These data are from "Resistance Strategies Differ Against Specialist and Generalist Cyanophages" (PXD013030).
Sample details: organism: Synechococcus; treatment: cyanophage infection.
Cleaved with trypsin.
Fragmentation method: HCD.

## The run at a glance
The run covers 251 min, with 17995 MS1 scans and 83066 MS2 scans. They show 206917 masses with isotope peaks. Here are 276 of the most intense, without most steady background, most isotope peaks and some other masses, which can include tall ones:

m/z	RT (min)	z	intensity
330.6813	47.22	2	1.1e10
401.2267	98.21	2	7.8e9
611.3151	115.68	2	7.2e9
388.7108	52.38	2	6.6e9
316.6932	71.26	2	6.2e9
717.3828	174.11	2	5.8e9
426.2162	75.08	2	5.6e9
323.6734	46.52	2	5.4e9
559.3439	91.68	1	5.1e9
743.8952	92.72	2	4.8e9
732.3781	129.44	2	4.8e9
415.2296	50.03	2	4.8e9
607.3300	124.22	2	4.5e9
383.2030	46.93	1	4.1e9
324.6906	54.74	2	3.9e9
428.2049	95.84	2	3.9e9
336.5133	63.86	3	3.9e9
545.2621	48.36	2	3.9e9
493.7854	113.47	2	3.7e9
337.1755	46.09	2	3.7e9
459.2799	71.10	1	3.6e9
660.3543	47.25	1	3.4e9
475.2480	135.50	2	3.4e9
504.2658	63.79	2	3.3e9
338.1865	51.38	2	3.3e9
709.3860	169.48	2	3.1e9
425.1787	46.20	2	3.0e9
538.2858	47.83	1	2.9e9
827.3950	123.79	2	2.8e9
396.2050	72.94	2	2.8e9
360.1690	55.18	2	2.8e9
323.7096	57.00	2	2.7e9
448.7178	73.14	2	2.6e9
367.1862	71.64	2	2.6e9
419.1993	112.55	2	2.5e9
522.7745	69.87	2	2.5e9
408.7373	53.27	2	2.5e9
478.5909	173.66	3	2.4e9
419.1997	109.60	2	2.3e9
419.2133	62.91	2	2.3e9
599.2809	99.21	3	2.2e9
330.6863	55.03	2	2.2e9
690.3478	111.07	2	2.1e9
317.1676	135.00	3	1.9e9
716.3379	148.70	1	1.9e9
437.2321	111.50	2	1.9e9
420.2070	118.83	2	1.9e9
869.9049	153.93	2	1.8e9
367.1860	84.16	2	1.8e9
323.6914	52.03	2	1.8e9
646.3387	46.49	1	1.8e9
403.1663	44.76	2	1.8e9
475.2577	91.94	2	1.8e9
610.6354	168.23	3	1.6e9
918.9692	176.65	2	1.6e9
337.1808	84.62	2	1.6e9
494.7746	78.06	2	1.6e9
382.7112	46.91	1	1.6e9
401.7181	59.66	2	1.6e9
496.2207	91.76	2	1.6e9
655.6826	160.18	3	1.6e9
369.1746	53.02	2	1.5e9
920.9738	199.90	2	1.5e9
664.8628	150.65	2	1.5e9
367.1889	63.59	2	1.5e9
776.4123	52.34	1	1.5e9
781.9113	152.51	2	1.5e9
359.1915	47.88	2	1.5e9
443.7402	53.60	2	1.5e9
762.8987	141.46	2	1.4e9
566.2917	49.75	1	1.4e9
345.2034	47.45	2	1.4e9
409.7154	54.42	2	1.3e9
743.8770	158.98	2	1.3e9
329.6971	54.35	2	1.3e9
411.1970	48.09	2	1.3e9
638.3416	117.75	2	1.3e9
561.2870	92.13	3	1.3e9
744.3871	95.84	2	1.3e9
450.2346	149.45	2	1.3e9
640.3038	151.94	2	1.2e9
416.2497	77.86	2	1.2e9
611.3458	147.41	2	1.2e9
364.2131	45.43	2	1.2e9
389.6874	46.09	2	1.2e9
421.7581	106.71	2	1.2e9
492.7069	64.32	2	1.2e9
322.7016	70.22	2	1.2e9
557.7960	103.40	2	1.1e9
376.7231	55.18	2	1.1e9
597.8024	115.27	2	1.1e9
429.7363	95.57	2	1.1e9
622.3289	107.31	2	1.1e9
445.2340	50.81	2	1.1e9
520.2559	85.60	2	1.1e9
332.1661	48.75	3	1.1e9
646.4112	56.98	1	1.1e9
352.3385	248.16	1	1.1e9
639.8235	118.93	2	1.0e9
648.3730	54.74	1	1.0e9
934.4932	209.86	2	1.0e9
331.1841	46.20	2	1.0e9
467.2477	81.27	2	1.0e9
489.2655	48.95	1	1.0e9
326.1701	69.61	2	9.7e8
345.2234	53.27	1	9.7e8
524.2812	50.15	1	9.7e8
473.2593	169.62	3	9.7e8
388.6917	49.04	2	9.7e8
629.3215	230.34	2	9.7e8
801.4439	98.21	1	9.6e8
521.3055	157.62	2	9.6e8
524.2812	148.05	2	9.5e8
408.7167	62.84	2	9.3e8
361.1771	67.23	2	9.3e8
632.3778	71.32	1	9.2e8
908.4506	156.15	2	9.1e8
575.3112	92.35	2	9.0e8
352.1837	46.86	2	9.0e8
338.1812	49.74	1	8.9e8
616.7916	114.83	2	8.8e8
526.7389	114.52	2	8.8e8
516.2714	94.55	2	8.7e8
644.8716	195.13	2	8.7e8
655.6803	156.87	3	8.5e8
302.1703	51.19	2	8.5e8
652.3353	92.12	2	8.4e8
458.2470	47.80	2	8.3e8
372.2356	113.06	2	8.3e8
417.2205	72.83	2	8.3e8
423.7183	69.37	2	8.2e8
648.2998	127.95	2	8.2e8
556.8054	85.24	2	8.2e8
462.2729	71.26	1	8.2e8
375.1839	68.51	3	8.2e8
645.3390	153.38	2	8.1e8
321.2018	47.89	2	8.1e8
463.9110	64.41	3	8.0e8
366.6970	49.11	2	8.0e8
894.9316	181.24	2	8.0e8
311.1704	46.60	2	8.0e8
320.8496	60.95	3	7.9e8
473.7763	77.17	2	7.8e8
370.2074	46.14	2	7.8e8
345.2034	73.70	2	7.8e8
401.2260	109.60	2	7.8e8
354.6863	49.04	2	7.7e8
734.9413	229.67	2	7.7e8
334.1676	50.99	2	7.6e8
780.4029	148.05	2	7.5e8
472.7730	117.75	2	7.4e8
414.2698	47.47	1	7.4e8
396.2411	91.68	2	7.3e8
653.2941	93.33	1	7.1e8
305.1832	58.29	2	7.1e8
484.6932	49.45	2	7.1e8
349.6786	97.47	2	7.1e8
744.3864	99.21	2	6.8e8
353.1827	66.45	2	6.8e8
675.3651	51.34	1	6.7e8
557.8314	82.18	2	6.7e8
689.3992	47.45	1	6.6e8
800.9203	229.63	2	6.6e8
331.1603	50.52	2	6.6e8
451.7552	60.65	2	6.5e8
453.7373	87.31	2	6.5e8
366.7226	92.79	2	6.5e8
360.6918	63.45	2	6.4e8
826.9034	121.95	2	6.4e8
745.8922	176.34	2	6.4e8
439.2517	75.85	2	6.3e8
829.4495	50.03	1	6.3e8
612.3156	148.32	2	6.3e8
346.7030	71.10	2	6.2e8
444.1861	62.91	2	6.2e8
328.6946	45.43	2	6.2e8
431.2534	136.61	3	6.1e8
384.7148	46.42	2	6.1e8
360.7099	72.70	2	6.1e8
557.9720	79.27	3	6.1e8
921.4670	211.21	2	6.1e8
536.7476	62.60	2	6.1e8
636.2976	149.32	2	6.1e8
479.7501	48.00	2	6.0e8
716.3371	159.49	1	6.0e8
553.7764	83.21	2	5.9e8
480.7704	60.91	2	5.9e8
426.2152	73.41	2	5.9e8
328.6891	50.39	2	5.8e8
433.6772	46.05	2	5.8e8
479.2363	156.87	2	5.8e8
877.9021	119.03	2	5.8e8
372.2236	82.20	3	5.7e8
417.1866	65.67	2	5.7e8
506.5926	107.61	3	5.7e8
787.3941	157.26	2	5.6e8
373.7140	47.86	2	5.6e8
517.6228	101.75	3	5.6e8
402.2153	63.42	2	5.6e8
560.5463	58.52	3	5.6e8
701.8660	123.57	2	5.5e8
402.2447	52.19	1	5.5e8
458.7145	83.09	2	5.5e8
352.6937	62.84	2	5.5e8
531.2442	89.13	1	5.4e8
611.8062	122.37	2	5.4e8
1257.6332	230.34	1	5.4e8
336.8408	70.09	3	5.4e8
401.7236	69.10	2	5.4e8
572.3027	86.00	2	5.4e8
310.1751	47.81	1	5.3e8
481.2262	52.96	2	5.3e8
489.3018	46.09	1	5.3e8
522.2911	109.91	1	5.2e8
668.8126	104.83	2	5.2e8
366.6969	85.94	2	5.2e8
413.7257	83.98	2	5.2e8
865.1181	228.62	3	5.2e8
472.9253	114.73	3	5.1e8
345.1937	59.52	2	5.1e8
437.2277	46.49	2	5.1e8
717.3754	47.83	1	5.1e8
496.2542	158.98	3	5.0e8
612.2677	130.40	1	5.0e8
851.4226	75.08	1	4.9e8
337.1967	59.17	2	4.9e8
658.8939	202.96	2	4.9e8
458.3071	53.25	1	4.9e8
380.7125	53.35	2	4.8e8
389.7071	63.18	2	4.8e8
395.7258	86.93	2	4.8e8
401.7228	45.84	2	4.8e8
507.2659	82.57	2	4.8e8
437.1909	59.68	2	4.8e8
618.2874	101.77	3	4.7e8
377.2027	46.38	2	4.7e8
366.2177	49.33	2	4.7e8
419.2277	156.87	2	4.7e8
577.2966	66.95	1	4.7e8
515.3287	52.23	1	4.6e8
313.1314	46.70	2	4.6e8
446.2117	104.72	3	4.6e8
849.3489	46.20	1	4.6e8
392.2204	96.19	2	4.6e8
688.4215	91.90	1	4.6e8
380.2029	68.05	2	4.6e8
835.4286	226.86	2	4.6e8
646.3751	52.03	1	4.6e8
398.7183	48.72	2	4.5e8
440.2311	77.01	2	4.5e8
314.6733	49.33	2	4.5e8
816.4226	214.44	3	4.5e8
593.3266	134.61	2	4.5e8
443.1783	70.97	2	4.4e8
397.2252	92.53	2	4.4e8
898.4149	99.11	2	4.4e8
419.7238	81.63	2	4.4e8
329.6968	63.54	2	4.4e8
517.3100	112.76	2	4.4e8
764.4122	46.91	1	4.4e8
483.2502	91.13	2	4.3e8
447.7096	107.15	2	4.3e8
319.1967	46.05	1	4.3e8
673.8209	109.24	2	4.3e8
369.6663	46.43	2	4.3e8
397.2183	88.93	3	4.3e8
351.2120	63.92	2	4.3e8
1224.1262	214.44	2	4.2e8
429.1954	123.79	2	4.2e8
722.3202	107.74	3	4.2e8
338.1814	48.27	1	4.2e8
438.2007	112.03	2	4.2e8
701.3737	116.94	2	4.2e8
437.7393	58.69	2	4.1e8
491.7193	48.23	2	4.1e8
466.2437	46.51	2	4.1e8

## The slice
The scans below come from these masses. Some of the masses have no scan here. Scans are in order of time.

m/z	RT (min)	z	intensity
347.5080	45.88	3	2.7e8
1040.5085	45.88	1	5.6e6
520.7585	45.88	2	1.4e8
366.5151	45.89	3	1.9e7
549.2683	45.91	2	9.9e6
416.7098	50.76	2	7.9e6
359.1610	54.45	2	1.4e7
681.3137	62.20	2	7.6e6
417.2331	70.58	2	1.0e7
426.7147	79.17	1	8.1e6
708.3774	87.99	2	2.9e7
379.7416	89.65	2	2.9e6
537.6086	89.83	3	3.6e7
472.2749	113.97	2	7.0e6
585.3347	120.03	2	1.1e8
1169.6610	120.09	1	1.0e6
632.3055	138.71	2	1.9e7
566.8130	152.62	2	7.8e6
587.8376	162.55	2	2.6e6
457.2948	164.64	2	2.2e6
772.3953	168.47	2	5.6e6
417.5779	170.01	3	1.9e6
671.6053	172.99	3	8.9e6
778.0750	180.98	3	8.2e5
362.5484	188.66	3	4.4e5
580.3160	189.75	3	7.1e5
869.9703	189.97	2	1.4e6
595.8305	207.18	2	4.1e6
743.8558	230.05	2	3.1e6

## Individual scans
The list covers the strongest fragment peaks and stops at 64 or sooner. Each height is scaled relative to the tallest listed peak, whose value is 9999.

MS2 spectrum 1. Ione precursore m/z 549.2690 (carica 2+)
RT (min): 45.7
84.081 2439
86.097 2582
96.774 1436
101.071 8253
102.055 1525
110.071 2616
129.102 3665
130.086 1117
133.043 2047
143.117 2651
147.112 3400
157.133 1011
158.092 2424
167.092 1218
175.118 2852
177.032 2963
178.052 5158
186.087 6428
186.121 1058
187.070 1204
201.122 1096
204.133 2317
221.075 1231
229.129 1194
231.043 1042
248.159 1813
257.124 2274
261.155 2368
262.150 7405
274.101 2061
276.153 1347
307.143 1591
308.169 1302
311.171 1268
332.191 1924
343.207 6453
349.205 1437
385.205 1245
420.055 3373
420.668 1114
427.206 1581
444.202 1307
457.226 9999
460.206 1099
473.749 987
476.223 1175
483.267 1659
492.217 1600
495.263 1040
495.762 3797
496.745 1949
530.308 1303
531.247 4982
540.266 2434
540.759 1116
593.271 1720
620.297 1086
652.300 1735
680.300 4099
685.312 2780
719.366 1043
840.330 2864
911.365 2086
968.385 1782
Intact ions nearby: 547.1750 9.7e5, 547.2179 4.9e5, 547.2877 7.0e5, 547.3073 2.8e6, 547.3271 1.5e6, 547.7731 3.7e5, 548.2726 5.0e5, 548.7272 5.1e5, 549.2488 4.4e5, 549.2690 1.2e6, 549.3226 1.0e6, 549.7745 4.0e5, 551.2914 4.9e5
Proposed sequence: SPH(cam)VDKDSR (prob. 90%)
Identified fragments: 175.12 is y1 +R, 262.15 is y2 +S, 620.30 is y5 +DKD, 719.37 is y6 +V, 457.23 is y7++ +H(cam), 593.27 is b5, 158.09 is y1-NH3, 496.75 is y8-H2O++, 540.27 is prec-H2O++, 540.76 is prec-NH3++, 84.08 is imm(K-NH3), 110.07 is imm(H)

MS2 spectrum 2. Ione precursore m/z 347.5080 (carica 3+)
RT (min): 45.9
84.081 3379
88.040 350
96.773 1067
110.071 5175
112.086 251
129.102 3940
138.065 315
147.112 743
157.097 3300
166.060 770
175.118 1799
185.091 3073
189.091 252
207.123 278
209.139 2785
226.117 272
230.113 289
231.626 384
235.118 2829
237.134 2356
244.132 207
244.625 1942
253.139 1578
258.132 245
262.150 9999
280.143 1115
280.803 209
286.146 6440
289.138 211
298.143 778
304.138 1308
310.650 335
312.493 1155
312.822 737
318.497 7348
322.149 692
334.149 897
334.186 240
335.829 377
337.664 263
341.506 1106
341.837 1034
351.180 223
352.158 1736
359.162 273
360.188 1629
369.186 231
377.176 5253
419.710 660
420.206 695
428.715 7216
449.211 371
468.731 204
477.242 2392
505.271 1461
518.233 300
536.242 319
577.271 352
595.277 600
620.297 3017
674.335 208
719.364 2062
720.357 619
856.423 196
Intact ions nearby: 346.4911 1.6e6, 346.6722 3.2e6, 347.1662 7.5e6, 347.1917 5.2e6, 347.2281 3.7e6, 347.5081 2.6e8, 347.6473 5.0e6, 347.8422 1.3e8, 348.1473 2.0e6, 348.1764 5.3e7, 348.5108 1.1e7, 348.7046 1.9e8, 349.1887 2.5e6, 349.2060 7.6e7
Against scan 1, the neutral mass is about 57.02 Da lighter. Recurring here: scan 1's y1, y2, y5 and y6. Moved by the same mass, divided by the ion's charge: that scan's b5 to 536.24, y7++ to 428.72.
Proposed sequence: SPHVDKDSR (prob. 99%)
Identified fragments: 175.12 is y1 +R, 262.15 is y2 +S, 377.18 is y3 +D, 189.09 is y3++, 505.27 is y4 +K, 253.14 is y4++, 620.30 is y5 +D, 310.65 is y5++, 719.36 is y6 +V, 360.19 is y6++, 856.42 is y7 +H, 428.72 is y7++, 286.15 is y7+++, 477.24 is y8++ +P, 318.50 is y8+++, 185.09 is b2 +SP, 322.15 is b3 +H, 536.24 is b5 +VD, 359.16 is y3-H2O, 244.13 is y4-H2O++, 244.63 is y4-NH3++, 351.18 is y6-H2O++, 419.71 is y7-H2O++, 420.21 is y7-NH3++, 468.73 is y8-NH3++, 304.14 is b3-H2O, 518.23 is b5-H2O, 157.10 is a2, 341.51 is prec-H2O+++, 207.12 is internal PH-CO, 209.14 is internal HV-CO, 235.12 is internal PH, 237.13 is internal HV, 334.19 is internal PHV, 352.16 is internal HVD, 449.21 is internal PHVD, 84.08 is imm(K-NH3), 88.04 is imm(D), 110.07 is imm(H), 112.09 is imm(R-NH3)

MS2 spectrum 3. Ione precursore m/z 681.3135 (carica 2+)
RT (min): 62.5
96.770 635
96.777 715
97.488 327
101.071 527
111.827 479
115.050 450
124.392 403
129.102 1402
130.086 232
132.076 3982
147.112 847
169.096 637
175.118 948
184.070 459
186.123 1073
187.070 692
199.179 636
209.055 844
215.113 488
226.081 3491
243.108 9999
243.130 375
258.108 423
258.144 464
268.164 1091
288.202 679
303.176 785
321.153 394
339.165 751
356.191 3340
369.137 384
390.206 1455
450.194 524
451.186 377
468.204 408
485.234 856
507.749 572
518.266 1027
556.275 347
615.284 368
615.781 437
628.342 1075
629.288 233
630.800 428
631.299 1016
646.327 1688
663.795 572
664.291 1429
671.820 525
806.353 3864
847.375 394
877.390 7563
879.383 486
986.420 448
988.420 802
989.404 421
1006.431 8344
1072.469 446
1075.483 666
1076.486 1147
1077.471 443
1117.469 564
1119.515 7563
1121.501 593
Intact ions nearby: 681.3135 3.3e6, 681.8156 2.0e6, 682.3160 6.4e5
Proposed sequence: NQLEAC(cam)QQSGAR (prob. 99%)
Identified fragments: 175.12 is y1 +R, 303.18 is y3 +GA, 390.21 is y4 +S, 518.27 is y5 +Q, 646.33 is y6 +Q, 806.35 is y7 +C(cam), 877.39 is y8 +A, 1006.43 is y9 +E, 1119.52 is y10 +L, 243.11 is b2 +NQ, 356.19 is b3 +L, 485.23 is b4 +E, 556.28 is b5 +A, 988.42 is y9-H2O, 989.40 is y9-NH3, 615.28 is y11-H2O++, 615.78 is y11-NH3++, 226.08 is b2-NH3, 339.17 is b3-NH3, 468.20 is b4-NH3, 215.11 is a2, 101.07 is imm(Q)

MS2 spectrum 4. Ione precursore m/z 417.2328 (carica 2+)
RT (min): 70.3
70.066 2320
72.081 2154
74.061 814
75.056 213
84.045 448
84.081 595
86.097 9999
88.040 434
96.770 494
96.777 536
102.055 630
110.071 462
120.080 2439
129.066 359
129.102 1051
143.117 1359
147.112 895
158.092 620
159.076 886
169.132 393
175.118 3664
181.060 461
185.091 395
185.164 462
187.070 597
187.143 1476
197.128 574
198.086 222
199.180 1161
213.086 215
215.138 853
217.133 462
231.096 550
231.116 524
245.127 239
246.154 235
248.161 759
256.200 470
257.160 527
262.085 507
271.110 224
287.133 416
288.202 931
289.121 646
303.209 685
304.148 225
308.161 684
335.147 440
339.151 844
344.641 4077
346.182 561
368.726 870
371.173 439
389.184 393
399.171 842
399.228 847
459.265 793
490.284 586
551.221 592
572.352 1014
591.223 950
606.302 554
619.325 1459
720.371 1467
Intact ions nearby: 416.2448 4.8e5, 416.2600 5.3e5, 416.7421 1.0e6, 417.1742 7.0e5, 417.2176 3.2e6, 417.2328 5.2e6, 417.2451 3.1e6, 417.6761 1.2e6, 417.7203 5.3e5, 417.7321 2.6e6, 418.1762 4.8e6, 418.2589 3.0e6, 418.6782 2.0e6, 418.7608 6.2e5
Proposed sequence: none found

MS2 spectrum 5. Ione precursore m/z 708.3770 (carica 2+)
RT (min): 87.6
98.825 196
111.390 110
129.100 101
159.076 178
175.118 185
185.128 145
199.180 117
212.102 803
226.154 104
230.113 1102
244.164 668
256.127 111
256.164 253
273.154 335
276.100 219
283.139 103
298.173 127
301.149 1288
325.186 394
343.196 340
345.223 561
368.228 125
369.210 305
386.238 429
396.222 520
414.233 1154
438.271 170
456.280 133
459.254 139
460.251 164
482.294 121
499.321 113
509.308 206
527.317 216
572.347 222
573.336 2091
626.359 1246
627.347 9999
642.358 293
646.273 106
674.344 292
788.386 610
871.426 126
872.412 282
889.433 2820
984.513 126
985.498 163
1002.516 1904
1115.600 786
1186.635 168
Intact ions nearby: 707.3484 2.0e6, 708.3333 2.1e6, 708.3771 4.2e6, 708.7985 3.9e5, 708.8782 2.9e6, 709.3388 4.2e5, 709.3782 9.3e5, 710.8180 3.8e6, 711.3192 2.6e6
Proposed sequence: ASAALITNTNSQPK (prob. 99%)
Identified fragments: 244.16 is y2 +PK, 459.25 is y4 +SQ, 674.34 is y6 +TN, 788.39 is y7 +N, 889.43 is y8 +T, 1002.52 is y9 +I, 1115.60 is y10 +L, 1186.64 is y11 +A, 159.08 is b2 +AS, 230.11 is b3 +A, 301.15 is b4 +A, 414.23 is b5 +L, 527.32 is b6 +I, 129.10 is y1-H2O, 226.15 is y2-H2O, 871.43 is y8-H2O, 872.41 is y8-NH3, 984.51 is y9-H2O, 985.50 is y9-NH3, 212.10 is b3-H2O, 283.14 is b4-H2O, 396.22 is b5-H2O, 509.31 is b6-H2O, 273.15 is a4, 386.24 is a5, 499.32 is a6, 185.13 is internal AL, 256.16 is internal AAL, 343.20 is internal SAAL

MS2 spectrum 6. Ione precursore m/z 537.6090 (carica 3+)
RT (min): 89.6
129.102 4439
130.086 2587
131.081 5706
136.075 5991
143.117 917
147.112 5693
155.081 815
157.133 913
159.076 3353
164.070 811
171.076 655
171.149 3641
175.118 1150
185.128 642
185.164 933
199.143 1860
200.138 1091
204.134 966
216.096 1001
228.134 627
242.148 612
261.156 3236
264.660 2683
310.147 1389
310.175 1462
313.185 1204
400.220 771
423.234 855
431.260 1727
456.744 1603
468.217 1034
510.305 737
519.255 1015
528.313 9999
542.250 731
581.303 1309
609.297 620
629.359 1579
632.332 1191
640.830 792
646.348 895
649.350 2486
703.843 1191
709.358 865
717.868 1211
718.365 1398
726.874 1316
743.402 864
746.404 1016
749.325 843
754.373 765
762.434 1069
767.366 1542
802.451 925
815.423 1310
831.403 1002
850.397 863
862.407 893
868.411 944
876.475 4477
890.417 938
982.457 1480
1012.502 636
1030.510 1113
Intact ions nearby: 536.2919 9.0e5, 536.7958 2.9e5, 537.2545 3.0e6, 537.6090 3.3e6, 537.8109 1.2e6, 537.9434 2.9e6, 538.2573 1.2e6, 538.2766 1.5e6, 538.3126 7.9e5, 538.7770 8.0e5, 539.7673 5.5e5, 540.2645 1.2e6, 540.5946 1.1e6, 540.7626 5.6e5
Proposed sequence: SATAHIGETNTPGLGGK (prob. 99%)
Identified fragments: 147.11 is y1 +K, 204.13 is y2 +G, 261.16 is y3 +G, 131.08 is y3++, 431.26 is y5 +GL, 528.31 is y6 +P, 264.66 is y6++, 629.36 is y7 +T, 743.40 is y8 +N, 1030.51 is y11 +GET, 640.83 is y13++ +HI, 726.87 is y15++ +TA, 159.08 is b2 +SA, 468.22 is b5 +TAH, 581.30 is b6 +I, 767.37 is b8 +GE, 868.41 is b9 +T, 982.46 is b10 +N, 542.25 is b11++ +T, 129.10 is y1-H2O, 130.09 is y1-NH3, 1012.50 is y11-H2O, 717.87 is y15-H2O++, 718.37 is y15-NH3++, 850.40 is b9-H2O, 155.08 is internal PG, 216.10 is internal TN, 228.13 is internal GLG, 310.15 is internal TAH, 423.23 is internal TAHI

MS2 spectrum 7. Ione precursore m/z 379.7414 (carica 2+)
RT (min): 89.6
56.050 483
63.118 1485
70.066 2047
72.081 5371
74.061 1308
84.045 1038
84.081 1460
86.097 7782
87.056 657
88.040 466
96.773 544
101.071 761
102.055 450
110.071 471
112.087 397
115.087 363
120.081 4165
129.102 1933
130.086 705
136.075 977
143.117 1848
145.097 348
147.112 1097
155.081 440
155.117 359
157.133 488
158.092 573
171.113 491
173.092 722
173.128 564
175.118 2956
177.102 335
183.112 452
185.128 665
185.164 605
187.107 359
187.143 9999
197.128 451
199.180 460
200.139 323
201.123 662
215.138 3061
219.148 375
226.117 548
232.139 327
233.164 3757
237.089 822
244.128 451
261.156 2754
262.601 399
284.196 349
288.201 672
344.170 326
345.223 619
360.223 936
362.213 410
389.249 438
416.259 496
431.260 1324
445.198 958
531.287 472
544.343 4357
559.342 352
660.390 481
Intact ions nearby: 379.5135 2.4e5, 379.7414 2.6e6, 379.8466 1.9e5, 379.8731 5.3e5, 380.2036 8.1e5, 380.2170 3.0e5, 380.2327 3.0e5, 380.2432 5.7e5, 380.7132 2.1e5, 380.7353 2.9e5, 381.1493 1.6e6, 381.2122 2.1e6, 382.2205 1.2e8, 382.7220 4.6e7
Proposed sequence: TLLAVNK (prob. 98%)
Identified fragments: 147.11 is y1 +K, 261.16 is y2 +N, 360.22 is y3 +V, 431.26 is y4 +A, 544.34 is y5 +L, 215.14 is b2 +TL, 129.10 is y1-H2O, 130.09 is y1-NH3, 244.13 is y2-NH3, 197.13 is b2-H2O, 74.06 is a1, 187.14 is a2, 143.12 is internal AV-CO, 157.13 is internal LA-CO, 171.11 is internal AV, 185.13 is internal LA, 284.20 is internal LAV, 72.08 is imm(V), 84.08 is imm(K-NH3), 86.10 is imm(L/I), 87.06 is imm(N)

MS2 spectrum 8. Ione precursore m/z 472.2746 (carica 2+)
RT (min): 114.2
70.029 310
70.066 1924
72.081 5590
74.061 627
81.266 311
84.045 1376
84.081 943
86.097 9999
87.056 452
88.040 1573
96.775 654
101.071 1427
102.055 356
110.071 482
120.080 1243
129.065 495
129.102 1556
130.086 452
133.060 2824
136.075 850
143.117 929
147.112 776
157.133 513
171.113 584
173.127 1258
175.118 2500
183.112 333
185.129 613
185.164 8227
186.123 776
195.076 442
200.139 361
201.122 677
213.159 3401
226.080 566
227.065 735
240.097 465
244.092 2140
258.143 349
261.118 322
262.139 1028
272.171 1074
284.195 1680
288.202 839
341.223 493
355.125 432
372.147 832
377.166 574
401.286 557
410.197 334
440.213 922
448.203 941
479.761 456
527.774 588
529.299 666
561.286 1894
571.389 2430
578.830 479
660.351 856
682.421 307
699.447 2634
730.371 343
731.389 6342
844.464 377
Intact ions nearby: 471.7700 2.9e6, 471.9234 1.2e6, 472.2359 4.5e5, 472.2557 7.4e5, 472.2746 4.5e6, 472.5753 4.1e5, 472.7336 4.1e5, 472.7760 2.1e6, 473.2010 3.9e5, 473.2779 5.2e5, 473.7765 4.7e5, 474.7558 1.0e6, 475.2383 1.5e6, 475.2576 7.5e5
Proposed sequence: VIAVLADDK (prob. 70%); VIAVIADDK (prob. 25%)
The sequence fits with Ile and with Leu.
Identified fragments under the best match: 147.11 is y1 +K, 262.14 is y2 +D, 377.17 is y3 +D, 448.20 is y4 +A, 561.29 is y5 +L, 660.35 is y6 +V, 731.39 is y7 +A, 844.46 is y8 +I, 213.16 is b2 +VI, 284.20 is b3 +A, 129.10 is y1-H2O, 130.09 is y1-NH3, 185.16 is a2, 143.12 is internal AV-CO, 157.13 is internal IA-CO, 171.11 is internal AV, 185.13 is internal IA, 72.08 is imm(V), 84.08 is imm(K-NH3), 86.10 is imm(L/I), 88.04 is imm(D)

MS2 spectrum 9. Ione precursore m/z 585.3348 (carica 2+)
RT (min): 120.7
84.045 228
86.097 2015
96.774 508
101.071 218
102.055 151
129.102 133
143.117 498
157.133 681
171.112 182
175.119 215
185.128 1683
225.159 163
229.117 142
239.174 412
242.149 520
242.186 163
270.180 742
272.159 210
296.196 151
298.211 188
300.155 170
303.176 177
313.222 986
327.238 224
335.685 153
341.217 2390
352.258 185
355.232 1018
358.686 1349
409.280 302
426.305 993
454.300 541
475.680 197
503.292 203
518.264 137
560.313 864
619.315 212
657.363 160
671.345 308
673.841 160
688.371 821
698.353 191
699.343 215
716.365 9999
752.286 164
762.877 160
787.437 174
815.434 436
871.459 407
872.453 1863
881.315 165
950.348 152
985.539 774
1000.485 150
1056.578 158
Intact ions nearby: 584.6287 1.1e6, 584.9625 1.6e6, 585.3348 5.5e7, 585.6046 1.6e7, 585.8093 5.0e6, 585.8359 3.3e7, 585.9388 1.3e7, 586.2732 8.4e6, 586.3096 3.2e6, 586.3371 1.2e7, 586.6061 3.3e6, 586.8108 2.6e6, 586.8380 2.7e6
Proposed sequence: IALGVPTQSAGR (prob. 99%)
Identified fragments: 175.12 is y1 +R, 303.18 is y3 +AG, 518.26 is y5 +QS, 619.32 is y6 +T, 716.37 is y7 +P, 358.69 is y7++, 815.43 is y8 +V, 872.45 is y9 +G, 985.54 is y10 +L, 1056.58 is y11 +A, 185.13 is b2 +IA, 298.21 is b3 +L, 355.23 is b4 +G, 454.30 is b5 +V, 698.35 is y7-H2O, 699.34 is y7-NH3, 157.13 is a2, 327.24 is a4, 426.31 is a5, 143.12 is internal LG-CO, 171.11 is internal LG, 242.15 is internal ALG, 270.18 is internal LGV, 341.22 is internal ALGV, 84.05 is imm(Q-NH3), 86.10 is imm(L/I), 101.07 is imm(Q)

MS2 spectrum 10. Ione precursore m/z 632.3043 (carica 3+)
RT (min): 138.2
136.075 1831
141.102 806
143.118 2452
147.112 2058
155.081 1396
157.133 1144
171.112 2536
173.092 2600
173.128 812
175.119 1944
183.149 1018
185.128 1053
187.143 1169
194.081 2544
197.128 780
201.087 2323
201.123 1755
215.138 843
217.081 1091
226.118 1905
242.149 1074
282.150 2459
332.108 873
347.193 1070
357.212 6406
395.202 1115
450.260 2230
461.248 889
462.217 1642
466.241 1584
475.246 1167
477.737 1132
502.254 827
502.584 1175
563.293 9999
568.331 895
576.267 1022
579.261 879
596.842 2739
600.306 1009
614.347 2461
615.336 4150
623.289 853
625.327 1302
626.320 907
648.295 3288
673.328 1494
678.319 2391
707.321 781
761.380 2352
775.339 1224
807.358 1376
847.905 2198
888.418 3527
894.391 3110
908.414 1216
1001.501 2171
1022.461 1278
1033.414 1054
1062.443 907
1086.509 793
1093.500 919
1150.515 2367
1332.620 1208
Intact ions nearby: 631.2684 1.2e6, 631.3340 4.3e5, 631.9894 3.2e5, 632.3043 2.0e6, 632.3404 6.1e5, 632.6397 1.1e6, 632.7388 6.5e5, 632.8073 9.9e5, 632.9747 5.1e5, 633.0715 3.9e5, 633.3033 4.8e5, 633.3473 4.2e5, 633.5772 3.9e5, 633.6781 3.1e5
Proposed sequence: AEAGPHPDILSEDPAGYR (prob. 99%)
Identified fragments: 175.12 is y1 +R, 395.20 is y3 +GY, 466.24 is y4 +A, 563.29 is y5 +P, 282.15 is y5++, 678.32 is y6 +D, 807.36 is y7 +E, 894.39 is y8 +S, 847.91 is y16++, 201.09 is b2 +AE, 775.34 is b8, 888.42 is b9 +I, 1001.50 is b10 +L, 173.09 is a2, 226.12 is internal AGP, 332.11 is internal SED, 136.08 is imm(Y)
Probably mixed in: IGANM(ox)IWDAEK/2 at m/z 632.31, with 147.11 is y1, 171.11 is b2, 242.15 is b3, 347.19 is y3, 462.22 is y4, 648.30 is y5, 761.38 is y6, 908.41 is y7, 1022.46 is y8, 1093.50 is y9, 1150.52 is y10

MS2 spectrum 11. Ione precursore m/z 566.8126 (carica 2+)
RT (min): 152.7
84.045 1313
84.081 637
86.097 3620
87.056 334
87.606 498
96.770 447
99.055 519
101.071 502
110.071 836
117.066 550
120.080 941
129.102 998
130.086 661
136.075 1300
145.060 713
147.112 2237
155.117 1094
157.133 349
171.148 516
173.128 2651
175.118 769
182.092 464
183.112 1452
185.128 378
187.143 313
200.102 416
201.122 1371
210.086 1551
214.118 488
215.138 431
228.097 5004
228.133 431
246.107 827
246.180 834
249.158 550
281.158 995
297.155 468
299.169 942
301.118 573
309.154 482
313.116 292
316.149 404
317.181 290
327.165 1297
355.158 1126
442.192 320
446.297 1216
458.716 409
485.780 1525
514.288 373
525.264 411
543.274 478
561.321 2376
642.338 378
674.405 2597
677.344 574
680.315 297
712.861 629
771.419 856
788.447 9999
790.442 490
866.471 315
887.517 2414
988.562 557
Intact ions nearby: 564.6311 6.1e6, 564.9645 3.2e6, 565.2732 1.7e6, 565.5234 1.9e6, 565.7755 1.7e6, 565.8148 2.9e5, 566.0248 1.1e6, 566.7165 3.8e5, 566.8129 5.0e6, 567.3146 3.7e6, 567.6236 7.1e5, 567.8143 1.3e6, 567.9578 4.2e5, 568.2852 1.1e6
Proposed sequence: GSTVNLDSLVK (prob. 99%)
Identified fragments: 147.11 is y1 +K, 246.18 is y2 +V, 446.30 is y4 +SL, 561.32 is y5 +D, 674.41 is y6 +L, 788.45 is y7 +N, 887.52 is y8 +V, 988.56 is y9 +T, 145.06 is b2 +GS, 246.11 is b3 +T, 129.10 is y1-H2O, 130.09 is y1-NH3, 771.42 is y7-NH3, 485.78 is y9-H2O++, 228.10 is b3-H2O, 327.17 is b4-H2O, 442.19 is b5-NH3, 117.07 is a2, 173.13 is internal TV-CO, 183.11 is internal TV-H2O, 201.12 is internal TV, 214.12 is internal VN, 228.13 is internal NL, 316.15 is internal LDS, 84.08 is imm(K-NH3), 86.10 is imm(L/I), 87.06 is imm(N)

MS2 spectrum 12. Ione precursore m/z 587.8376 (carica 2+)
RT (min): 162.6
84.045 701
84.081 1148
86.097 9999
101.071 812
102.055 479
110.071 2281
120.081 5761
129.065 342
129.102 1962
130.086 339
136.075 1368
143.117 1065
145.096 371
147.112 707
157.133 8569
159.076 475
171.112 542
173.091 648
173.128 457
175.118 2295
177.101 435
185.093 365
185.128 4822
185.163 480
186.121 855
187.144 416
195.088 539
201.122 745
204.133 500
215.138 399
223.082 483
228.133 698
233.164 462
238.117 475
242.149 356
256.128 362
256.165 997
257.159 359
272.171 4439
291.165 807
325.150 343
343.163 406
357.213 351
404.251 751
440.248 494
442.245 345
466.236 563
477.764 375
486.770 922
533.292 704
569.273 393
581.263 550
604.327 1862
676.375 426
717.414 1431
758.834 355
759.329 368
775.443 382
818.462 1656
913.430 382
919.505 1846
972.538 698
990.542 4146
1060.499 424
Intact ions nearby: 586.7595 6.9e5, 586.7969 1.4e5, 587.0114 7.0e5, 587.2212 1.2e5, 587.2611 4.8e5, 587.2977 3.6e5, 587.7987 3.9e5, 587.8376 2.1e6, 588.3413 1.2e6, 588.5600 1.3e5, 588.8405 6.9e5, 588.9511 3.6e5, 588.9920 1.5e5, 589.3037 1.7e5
Proposed sequence: AIATTLAELSGK (prob. 99%)
Identified fragments: 147.11 is y1 +K, 204.13 is y2 +G, 291.17 is y3 +S, 404.25 is y4 +L, 533.29 is y5 +E, 604.33 is y6 +A, 717.41 is y7 +L, 818.46 is y8 +T, 919.51 is y9 +T, 990.54 is y10 +A, 185.13 is b2 +AI, 256.17 is b3 +A, 357.21 is b4 +T, 129.10 is y1-H2O, 130.09 is y1-NH3, 186.12 is y2-H2O, 972.54 is y10-H2O, 486.77 is y10-H2O++, 440.25 is b5-H2O, 157.13 is a2, 145.10 is internal AT-CO, 173.09 is internal AT, 173.13 is internal LS-CO, 187.14 is internal TL-CO, 201.12 is internal LS, 215.14 is internal TL, 84.05 is imm(E-H2O), 84.08 is imm(K-NH3), 86.10 is imm(L/I), 102.06 is imm(E)

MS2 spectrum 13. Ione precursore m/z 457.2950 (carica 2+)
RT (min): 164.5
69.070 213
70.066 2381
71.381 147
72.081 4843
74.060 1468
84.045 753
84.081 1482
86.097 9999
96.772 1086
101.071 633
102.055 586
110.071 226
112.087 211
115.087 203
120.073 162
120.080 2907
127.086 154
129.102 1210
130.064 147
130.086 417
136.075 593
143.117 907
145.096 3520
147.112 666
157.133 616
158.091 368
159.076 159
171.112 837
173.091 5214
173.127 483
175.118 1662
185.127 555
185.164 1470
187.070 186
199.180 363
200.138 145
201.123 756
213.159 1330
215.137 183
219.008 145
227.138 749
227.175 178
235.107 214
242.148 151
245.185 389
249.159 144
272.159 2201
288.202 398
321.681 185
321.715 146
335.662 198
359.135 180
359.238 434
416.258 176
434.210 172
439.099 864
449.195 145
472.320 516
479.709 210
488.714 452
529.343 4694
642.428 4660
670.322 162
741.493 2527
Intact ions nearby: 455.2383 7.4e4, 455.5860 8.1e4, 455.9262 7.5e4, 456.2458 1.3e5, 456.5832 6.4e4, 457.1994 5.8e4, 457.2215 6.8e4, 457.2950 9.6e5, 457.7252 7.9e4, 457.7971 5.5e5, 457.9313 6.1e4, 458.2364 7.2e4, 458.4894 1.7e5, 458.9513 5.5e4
Proposed sequence: TGIIQIIR (prob. 45%); anything else (prob. 55%)
Identified fragments: 175.12 is y1 +R, 288.20 is y2 +I, 529.34 is y4 +QI, 642.43 is y5 +I, 321.72 is y5++, 159.08 is b2 +TG, 272.16 is b3 +I, 158.09 is y1-NH3, 74.06 is a1, 84.05 is imm(Q-NH3), 86.10 is imm(L/I), 101.07 is imm(Q), 112.09 is imm(R-NH3)

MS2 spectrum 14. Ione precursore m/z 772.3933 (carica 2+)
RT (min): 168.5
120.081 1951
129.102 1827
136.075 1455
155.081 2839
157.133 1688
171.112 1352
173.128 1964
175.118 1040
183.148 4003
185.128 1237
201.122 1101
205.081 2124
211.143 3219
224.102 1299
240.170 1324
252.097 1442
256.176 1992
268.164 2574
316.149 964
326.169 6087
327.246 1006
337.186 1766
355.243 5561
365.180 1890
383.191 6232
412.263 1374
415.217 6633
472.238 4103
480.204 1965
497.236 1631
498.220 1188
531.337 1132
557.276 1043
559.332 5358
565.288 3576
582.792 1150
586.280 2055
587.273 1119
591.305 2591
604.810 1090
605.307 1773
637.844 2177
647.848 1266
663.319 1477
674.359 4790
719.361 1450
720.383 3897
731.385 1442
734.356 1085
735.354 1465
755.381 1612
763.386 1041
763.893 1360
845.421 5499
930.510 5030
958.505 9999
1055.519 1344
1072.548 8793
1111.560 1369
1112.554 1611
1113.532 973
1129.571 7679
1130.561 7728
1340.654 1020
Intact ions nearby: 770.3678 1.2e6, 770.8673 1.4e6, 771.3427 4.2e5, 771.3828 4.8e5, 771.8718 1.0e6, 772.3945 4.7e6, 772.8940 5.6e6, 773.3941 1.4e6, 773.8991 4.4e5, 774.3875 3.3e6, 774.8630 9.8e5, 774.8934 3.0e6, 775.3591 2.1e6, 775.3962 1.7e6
Proposed sequence: RVVGFN(deam)GNINGPLDA (prob. 99%)
Identified fragments: 205.08 is y2 +DA, 415.22 is y4 +PL, 472.24 is y5 +G, 586.28 is y6 +N, 256.18 is b2 +RV, 355.24 is b3 +V, 412.26 is b4 +G, 559.33 is b5 +F, 674.36 is b6 +N(deam), 731.39 is b7 +G, 845.42 is b8 +N, 958.51 is b9 +I, 1072.55 is b10 +N, 1129.57 is b11 +G, 565.29 is b11++, 1055.52 is b10-NH3, 1111.56 is b11-H2O, 604.81 is b12-H2O++, 605.31 is b12-NH3++, 719.36 is b14-NH3++, 327.25 is a3, 531.34 is a5, 930.51 is a9, 763.39 is prec-H2O++, 155.08 is internal GP, 183.15 is internal PL-CO, 211.14 is internal PL, 268.16 is internal GPL, 326.17 is internal PLD, 383.19 is internal GPLD, 120.08 is imm(F), 763.89 is prec-H2O++ isotope, 1112.55 is b11-H2O isotope

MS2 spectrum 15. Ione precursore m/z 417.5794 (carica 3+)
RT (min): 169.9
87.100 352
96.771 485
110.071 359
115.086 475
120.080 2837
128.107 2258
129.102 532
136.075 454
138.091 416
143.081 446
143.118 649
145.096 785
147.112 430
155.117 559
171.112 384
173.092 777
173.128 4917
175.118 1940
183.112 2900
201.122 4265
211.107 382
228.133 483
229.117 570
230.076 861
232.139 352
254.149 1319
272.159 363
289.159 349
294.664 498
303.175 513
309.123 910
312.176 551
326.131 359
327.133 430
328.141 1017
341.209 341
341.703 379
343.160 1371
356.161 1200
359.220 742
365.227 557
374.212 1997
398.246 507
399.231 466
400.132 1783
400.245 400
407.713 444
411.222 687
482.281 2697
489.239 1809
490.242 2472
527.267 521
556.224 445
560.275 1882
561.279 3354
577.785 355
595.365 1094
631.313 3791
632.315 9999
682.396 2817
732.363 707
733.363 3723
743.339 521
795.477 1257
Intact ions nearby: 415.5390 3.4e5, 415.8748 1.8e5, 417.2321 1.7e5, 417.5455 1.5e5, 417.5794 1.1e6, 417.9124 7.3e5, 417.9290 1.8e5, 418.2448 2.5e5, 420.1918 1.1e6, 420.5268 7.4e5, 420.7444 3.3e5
Proposed sequence: LNDLLSLGLHR (prob. 99%)
Identified fragments: 175.12 is y1 +R, 312.18 is y2 +H, 482.28 is y4 +GL, 595.37 is y5 +L, 682.40 is y6 +S, 341.70 is y6++, 795.48 is y7 +L, 398.25 is y7++, 228.13 is b2 +LN, 343.16 is b3 +D, 211.11 is b2-NH3, 326.13 is b3-NH3, 110.07 is imm(H)

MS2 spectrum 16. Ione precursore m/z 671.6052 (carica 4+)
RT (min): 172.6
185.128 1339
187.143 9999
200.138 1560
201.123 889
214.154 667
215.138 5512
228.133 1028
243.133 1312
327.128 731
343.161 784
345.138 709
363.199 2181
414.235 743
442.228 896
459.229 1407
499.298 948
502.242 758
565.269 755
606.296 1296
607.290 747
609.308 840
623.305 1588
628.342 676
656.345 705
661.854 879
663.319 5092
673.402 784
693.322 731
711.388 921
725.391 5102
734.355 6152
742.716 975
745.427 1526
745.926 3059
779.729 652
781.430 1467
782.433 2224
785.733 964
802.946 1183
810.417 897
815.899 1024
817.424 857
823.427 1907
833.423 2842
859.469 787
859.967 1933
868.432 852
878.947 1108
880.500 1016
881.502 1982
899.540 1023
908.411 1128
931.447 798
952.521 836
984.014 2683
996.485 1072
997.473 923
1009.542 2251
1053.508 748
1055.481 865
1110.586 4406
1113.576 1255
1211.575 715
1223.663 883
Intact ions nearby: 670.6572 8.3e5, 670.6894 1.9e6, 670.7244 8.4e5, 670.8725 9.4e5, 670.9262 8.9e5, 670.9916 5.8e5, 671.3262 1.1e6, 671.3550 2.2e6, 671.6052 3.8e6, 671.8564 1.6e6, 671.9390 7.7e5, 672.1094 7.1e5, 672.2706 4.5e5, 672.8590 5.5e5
Proposed sequence: TLLETGTPIHGMAHITGGGLPENLPR at M+1 (prob. 99%)
Identified fragments: 499.30 is y4, 628.34 is y5 +E, 725.39 is y6 +P, 363.20 is y6++, 952.52 is y9 +GGL, 1009.54 is y10 +G, 1110.59 is y11 +T, 1223.66 is y12 +I, 810.42 is y16++, 878.95 is y17++ +H, 984.01 is y19++ +PI, 656.35 is y19+++, 1113.58 is y22++ +TGT, 742.72 is y22+++, 785.73 is y23+++ +E, 823.43 is y24+++ +L, 215.14 is b2 +TL, 187.14 is a2, 200.14 is internal NL-CO, 228.13 is internal NL, 243.13 is internal LE

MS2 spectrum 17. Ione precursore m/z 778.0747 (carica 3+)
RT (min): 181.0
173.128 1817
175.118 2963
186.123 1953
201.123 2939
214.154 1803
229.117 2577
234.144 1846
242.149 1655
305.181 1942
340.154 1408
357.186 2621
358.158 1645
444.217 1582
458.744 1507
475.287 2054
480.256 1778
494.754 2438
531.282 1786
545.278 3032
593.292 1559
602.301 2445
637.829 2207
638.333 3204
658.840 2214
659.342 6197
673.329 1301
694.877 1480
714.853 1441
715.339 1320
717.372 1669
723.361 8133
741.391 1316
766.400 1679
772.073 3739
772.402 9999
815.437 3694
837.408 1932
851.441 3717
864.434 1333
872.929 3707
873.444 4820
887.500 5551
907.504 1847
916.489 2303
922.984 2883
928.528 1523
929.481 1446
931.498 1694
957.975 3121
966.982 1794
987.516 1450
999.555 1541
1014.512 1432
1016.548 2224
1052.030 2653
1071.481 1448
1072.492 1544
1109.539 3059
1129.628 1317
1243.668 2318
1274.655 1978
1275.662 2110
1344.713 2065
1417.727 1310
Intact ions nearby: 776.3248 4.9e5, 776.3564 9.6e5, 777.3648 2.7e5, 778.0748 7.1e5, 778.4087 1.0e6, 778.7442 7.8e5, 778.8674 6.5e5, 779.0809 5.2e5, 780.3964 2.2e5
Proposed sequence: unknown

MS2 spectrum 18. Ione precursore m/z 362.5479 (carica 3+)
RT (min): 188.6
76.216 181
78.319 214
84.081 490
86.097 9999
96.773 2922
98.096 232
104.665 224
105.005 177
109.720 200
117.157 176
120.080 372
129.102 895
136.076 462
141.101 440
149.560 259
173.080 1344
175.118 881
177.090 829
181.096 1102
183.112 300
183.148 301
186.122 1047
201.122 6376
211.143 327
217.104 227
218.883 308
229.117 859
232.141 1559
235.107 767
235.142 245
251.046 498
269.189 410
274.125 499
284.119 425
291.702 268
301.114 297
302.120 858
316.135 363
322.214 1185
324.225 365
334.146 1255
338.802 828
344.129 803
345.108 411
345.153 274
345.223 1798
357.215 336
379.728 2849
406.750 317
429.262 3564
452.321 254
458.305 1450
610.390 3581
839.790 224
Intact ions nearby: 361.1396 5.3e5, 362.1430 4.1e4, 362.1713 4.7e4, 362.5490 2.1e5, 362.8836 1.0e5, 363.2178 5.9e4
Proposed sequence: DLVDK(cam)LLGR (prob. 75%); anything else (prob. 25%)
Identified fragments: 175.12 is y1 +R, 232.14 is y2 +G, 345.22 is y3 +L, 458.31 is y4 +L, 322.21 is y5++ +K(cam), 379.73 is y6++ +D, 429.26 is y7++ +V, 229.12 is b2 +DL, 201.12 is a2, 86.10 is imm(L/I)

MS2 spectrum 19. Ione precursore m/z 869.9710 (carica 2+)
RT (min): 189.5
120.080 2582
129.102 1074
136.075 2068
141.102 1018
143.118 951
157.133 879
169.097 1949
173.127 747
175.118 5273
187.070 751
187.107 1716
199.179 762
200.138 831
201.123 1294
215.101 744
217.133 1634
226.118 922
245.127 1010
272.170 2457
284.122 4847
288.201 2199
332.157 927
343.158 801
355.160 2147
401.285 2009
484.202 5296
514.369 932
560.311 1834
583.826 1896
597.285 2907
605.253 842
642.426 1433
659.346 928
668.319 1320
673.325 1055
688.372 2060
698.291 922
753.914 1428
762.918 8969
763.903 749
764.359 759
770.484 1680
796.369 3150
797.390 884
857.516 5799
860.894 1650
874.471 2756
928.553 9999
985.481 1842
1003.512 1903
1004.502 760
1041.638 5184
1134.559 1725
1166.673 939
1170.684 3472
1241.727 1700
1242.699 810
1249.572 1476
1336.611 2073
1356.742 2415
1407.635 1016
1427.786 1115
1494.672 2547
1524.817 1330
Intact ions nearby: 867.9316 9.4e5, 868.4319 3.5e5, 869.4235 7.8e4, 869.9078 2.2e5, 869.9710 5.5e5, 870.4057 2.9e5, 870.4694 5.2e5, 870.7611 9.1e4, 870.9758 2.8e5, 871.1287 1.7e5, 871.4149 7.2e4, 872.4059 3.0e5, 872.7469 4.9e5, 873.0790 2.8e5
Proposed sequence: DVPADAEIASQQLLIR (prob. 99%)
Identified fragments: 175.12 is y1 +R, 288.20 is y2 +I, 401.29 is y3 +L, 514.37 is y4 +L, 642.43 is y5 +Q, 770.48 is y6 +Q, 857.52 is y7 +S, 928.55 is y8 +A, 1041.64 is y9 +I, 1170.68 is y10 +E, 1356.74 is y12 +DA, 1427.79 is y13 +A, 762.92 is y14++ +P, 215.10 is b2 +DV, 698.29 is b7, 753.91 is y14-H2O++, 187.11 is a2, 141.10 is internal PA-CO, 169.10 is internal PA, 187.07 is internal AD, 284.12 is internal PAD, 355.16 is internal PADA, 484.20 is internal PADAE, 597.29 is internal PADAEI
Probably mixed in: FPSASDMESVQGSIQR/2 at m/z 869.90, with 245.13 is b2, 332.16 is b3, 560.31 is y5, 605.25 is b6, 688.37 is y6, 874.47 is y8, 1003.51 is y9, 1249.57 is y11, 1336.61 is y12, 1494.67 is y14

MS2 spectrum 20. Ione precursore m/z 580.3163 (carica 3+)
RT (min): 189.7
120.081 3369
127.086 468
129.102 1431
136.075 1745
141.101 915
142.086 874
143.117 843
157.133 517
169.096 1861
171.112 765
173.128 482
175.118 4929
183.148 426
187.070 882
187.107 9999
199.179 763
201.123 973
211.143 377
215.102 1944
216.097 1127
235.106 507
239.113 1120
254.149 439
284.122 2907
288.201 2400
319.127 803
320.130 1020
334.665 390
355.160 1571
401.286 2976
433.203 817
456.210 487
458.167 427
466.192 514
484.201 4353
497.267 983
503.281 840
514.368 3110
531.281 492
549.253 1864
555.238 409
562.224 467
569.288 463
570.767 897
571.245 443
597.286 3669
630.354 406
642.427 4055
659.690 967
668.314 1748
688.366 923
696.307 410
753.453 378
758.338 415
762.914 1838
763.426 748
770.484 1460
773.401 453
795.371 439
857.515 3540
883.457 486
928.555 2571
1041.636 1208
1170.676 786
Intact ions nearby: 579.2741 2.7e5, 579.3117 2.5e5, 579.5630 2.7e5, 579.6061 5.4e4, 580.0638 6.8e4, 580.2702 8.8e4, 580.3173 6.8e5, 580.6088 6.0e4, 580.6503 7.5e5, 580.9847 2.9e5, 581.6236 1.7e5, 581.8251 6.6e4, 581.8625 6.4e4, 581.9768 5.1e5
Same neutral mass as scan 19, at another charge and at about the same time. Recurring here: scan 19's y4, y5, y6, y7, y8, y9, y10 and y14++.
Proposed sequence: DVPADAEIASQQLLIR (prob. 99%)
Identified fragments: 175.12 is y1 +R, 288.20 is y2 +I, 401.29 is y3 +L, 514.37 is y4 +L, 642.43 is y5 +Q, 770.48 is y6 +Q, 857.52 is y7 +S, 928.56 is y8 +A, 1041.64 is y9 +I, 1170.68 is y10 +E, 762.91 is y14++, 215.10 is b2 +DV, 753.45 is y6-NH3, 187.11 is a2, 141.10 is internal PA-CO, 169.10 is internal PA, 187.07 is internal AD, 216.10 is internal SQ, 284.12 is internal PAD, 355.16 is internal PADA, 484.20 is internal PADAE, 597.29 is internal PADAEI

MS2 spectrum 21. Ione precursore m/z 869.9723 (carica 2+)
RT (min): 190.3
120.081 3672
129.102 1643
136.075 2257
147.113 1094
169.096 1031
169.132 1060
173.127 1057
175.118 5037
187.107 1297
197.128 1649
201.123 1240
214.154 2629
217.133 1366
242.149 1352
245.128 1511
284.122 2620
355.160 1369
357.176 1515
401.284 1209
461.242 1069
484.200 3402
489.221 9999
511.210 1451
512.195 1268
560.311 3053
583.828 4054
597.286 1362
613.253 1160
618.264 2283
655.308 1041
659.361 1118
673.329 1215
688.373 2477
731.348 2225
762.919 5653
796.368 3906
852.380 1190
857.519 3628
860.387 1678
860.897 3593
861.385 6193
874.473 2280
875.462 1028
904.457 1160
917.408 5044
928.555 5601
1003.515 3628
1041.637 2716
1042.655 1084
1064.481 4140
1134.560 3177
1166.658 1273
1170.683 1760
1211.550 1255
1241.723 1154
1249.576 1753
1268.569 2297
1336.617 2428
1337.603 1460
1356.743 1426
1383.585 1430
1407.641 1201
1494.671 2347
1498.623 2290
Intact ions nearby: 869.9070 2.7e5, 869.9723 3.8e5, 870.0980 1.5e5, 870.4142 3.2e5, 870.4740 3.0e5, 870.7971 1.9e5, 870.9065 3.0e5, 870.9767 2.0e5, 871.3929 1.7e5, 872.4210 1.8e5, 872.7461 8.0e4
The same precursor as scan 19. Recurring here: that scan's y1, y3, y7, y8, y9, y10, y12 and y14++.
Proposed sequence: DVPADAEIASQQLLIR (prob. 99%)
Identified fragments: 175.12 is y1 +R, 401.28 is y3 +LI, 857.52 is y7, 928.56 is y8 +A, 1041.64 is y9 +I, 1170.68 is y10 +E, 1241.72 is y11 +A, 1356.74 is y12 +D, 762.92 is y14++ +PA, 187.11 is a2
Probably mixed in: FPSASDMESVQGSIQR/2 at m/z 869.90, with 245.13 is b2, 560.31 is y5, 688.37 is y6, 874.47 is y8, 1003.52 is y9, 1134.56 is y10, 1249.58 is y11, 1336.62 is y12, 1407.64 is y13, 1494.67 is y14

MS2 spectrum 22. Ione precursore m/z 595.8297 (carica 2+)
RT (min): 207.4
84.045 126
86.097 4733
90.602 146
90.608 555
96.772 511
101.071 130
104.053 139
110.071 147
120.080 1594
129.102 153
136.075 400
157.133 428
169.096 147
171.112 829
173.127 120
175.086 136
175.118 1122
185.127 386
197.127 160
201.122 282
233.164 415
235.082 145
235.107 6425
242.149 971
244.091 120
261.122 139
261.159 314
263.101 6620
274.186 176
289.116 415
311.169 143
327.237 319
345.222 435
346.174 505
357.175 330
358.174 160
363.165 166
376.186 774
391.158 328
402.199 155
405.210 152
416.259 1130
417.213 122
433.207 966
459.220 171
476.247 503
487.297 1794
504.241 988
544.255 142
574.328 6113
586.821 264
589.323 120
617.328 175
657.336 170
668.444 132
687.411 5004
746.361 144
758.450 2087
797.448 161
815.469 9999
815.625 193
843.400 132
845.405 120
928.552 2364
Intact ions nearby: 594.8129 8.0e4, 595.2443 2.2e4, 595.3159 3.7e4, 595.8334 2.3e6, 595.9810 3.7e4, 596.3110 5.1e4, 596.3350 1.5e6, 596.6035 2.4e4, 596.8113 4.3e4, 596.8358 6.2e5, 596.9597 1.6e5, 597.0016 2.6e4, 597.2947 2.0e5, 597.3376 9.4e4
Proposed sequence: DFLGALSAAAVR (prob. 99%)
Identified fragments: 175.12 is y1 +R, 274.19 is y2 +V, 345.22 is y3 +A, 416.26 is y4 +A, 487.30 is y5 +A, 574.33 is y6 +S, 687.41 is y7 +L, 758.45 is y8 +A, 815.47 is y9 +G, 928.55 is y10 +L, 263.10 is b2 +DF, 376.19 is b3 +L, 433.21 is b4 +G, 504.24 is b5 +A, 617.33 is b6 +L, 358.17 is b3-H2O, 235.11 is a2, 405.21 is a4, 476.25 is a5, 586.82 is prec-H2O++, 157.13 is internal AL-CO, 171.11 is internal LG, 173.13 is internal LS-CO, 185.13 is internal AL, 201.12 is internal LS, 233.16 is internal FL-CO, 242.15 is internal LGA, 261.16 is internal FL, 86.10 is imm(L/I), 120.08 is imm(F)

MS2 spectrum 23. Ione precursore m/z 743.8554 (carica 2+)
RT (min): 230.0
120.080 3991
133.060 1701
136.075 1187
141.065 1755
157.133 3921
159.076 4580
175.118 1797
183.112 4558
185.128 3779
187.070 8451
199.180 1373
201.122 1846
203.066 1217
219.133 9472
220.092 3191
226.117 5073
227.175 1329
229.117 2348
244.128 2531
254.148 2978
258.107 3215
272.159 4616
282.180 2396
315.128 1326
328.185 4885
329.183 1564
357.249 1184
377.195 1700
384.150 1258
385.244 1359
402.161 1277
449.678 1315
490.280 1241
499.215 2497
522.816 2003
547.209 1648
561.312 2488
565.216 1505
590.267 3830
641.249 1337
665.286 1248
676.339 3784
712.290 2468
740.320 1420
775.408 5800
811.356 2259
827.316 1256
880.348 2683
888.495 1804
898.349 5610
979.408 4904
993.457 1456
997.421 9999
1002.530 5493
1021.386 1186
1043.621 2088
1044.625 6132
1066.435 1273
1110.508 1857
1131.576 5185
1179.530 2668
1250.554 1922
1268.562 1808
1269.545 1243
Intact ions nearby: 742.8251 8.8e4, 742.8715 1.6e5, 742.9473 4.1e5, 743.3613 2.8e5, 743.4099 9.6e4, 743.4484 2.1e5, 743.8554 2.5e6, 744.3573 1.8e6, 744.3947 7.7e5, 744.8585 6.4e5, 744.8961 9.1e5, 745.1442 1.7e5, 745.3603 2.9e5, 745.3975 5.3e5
Proposed sequence: GEAGSYFDAVISAIS (prob. 99%)
Identified fragments: 219.13 is y2 +IS, 377.20 is y4 +SA, 490.28 is y5 +I, 775.41 is y8 +DAV, 187.07 is b2 +GE, 258.11 is b3 +A, 315.13 is b4 +G, 402.16 is b5 +S, 565.22 is b6 +Y, 712.29 is b7 +F, 827.32 is b8 +D, 898.35 is b9 +A, 997.42 is b10 +V, 1110.51 is b11 +I, 1268.56 is b13 +SA, 201.12 is y2-H2O, 272.16 is y3-H2O, 384.15 is b5-H2O, 547.21 is b6-H2O, 880.35 is b9-H2O, 979.41 is b10-H2O, 1179.53 is b12-H2O, 1250.55 is b13-H2O, 159.08 is a2, 157.13 is internal AI-CO, 185.13 is internal AI, 385.24 is internal ISAI, 120.08 is imm(F), 136.08 is imm(Y)

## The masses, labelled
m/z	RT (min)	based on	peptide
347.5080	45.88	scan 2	SPHVDKDSR
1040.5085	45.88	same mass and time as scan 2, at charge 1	SPHVDKDSR
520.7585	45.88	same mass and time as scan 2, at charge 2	SPHVDKDSR
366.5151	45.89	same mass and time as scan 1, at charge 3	SPH(cam)VDKDSR
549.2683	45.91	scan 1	SPH(cam)VDKDSR
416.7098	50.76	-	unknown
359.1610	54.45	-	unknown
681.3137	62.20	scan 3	NQLEAC(cam)QQSGAR
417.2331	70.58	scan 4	unknown
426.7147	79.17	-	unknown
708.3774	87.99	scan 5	ASAALITNTNSQPK
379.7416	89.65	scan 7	TLLAVNK
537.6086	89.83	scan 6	SATAHIGETNTPGLGGK
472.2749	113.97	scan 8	VIAVLADDK (I or L uncertain)
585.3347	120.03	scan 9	IALGVPTQSAGR
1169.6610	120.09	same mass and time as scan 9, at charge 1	IALGVPTQSAGR
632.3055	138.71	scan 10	AEAGPHPDILSEDPAGYR
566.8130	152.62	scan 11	GSTVNLDSLVK
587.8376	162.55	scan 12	AIATTLAELSGK
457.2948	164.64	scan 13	TGIIQIIR (only a guess)
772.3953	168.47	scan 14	RVVGFN(deam)GNINGPLDA
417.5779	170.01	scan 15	LNDLLSLGLHR
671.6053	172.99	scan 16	TLLETGTPIHGMAHITGGGLPENLPR at M+1
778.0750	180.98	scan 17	unknown
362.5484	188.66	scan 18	DLVDK(cam)LLGR (uncertain)
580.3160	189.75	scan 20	DVPADAEIASQQLLIR
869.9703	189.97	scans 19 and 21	DVPADAEIASQQLLIR
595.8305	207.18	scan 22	DFLGALSAAAVR
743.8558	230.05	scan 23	GEAGSYFDAVISAIS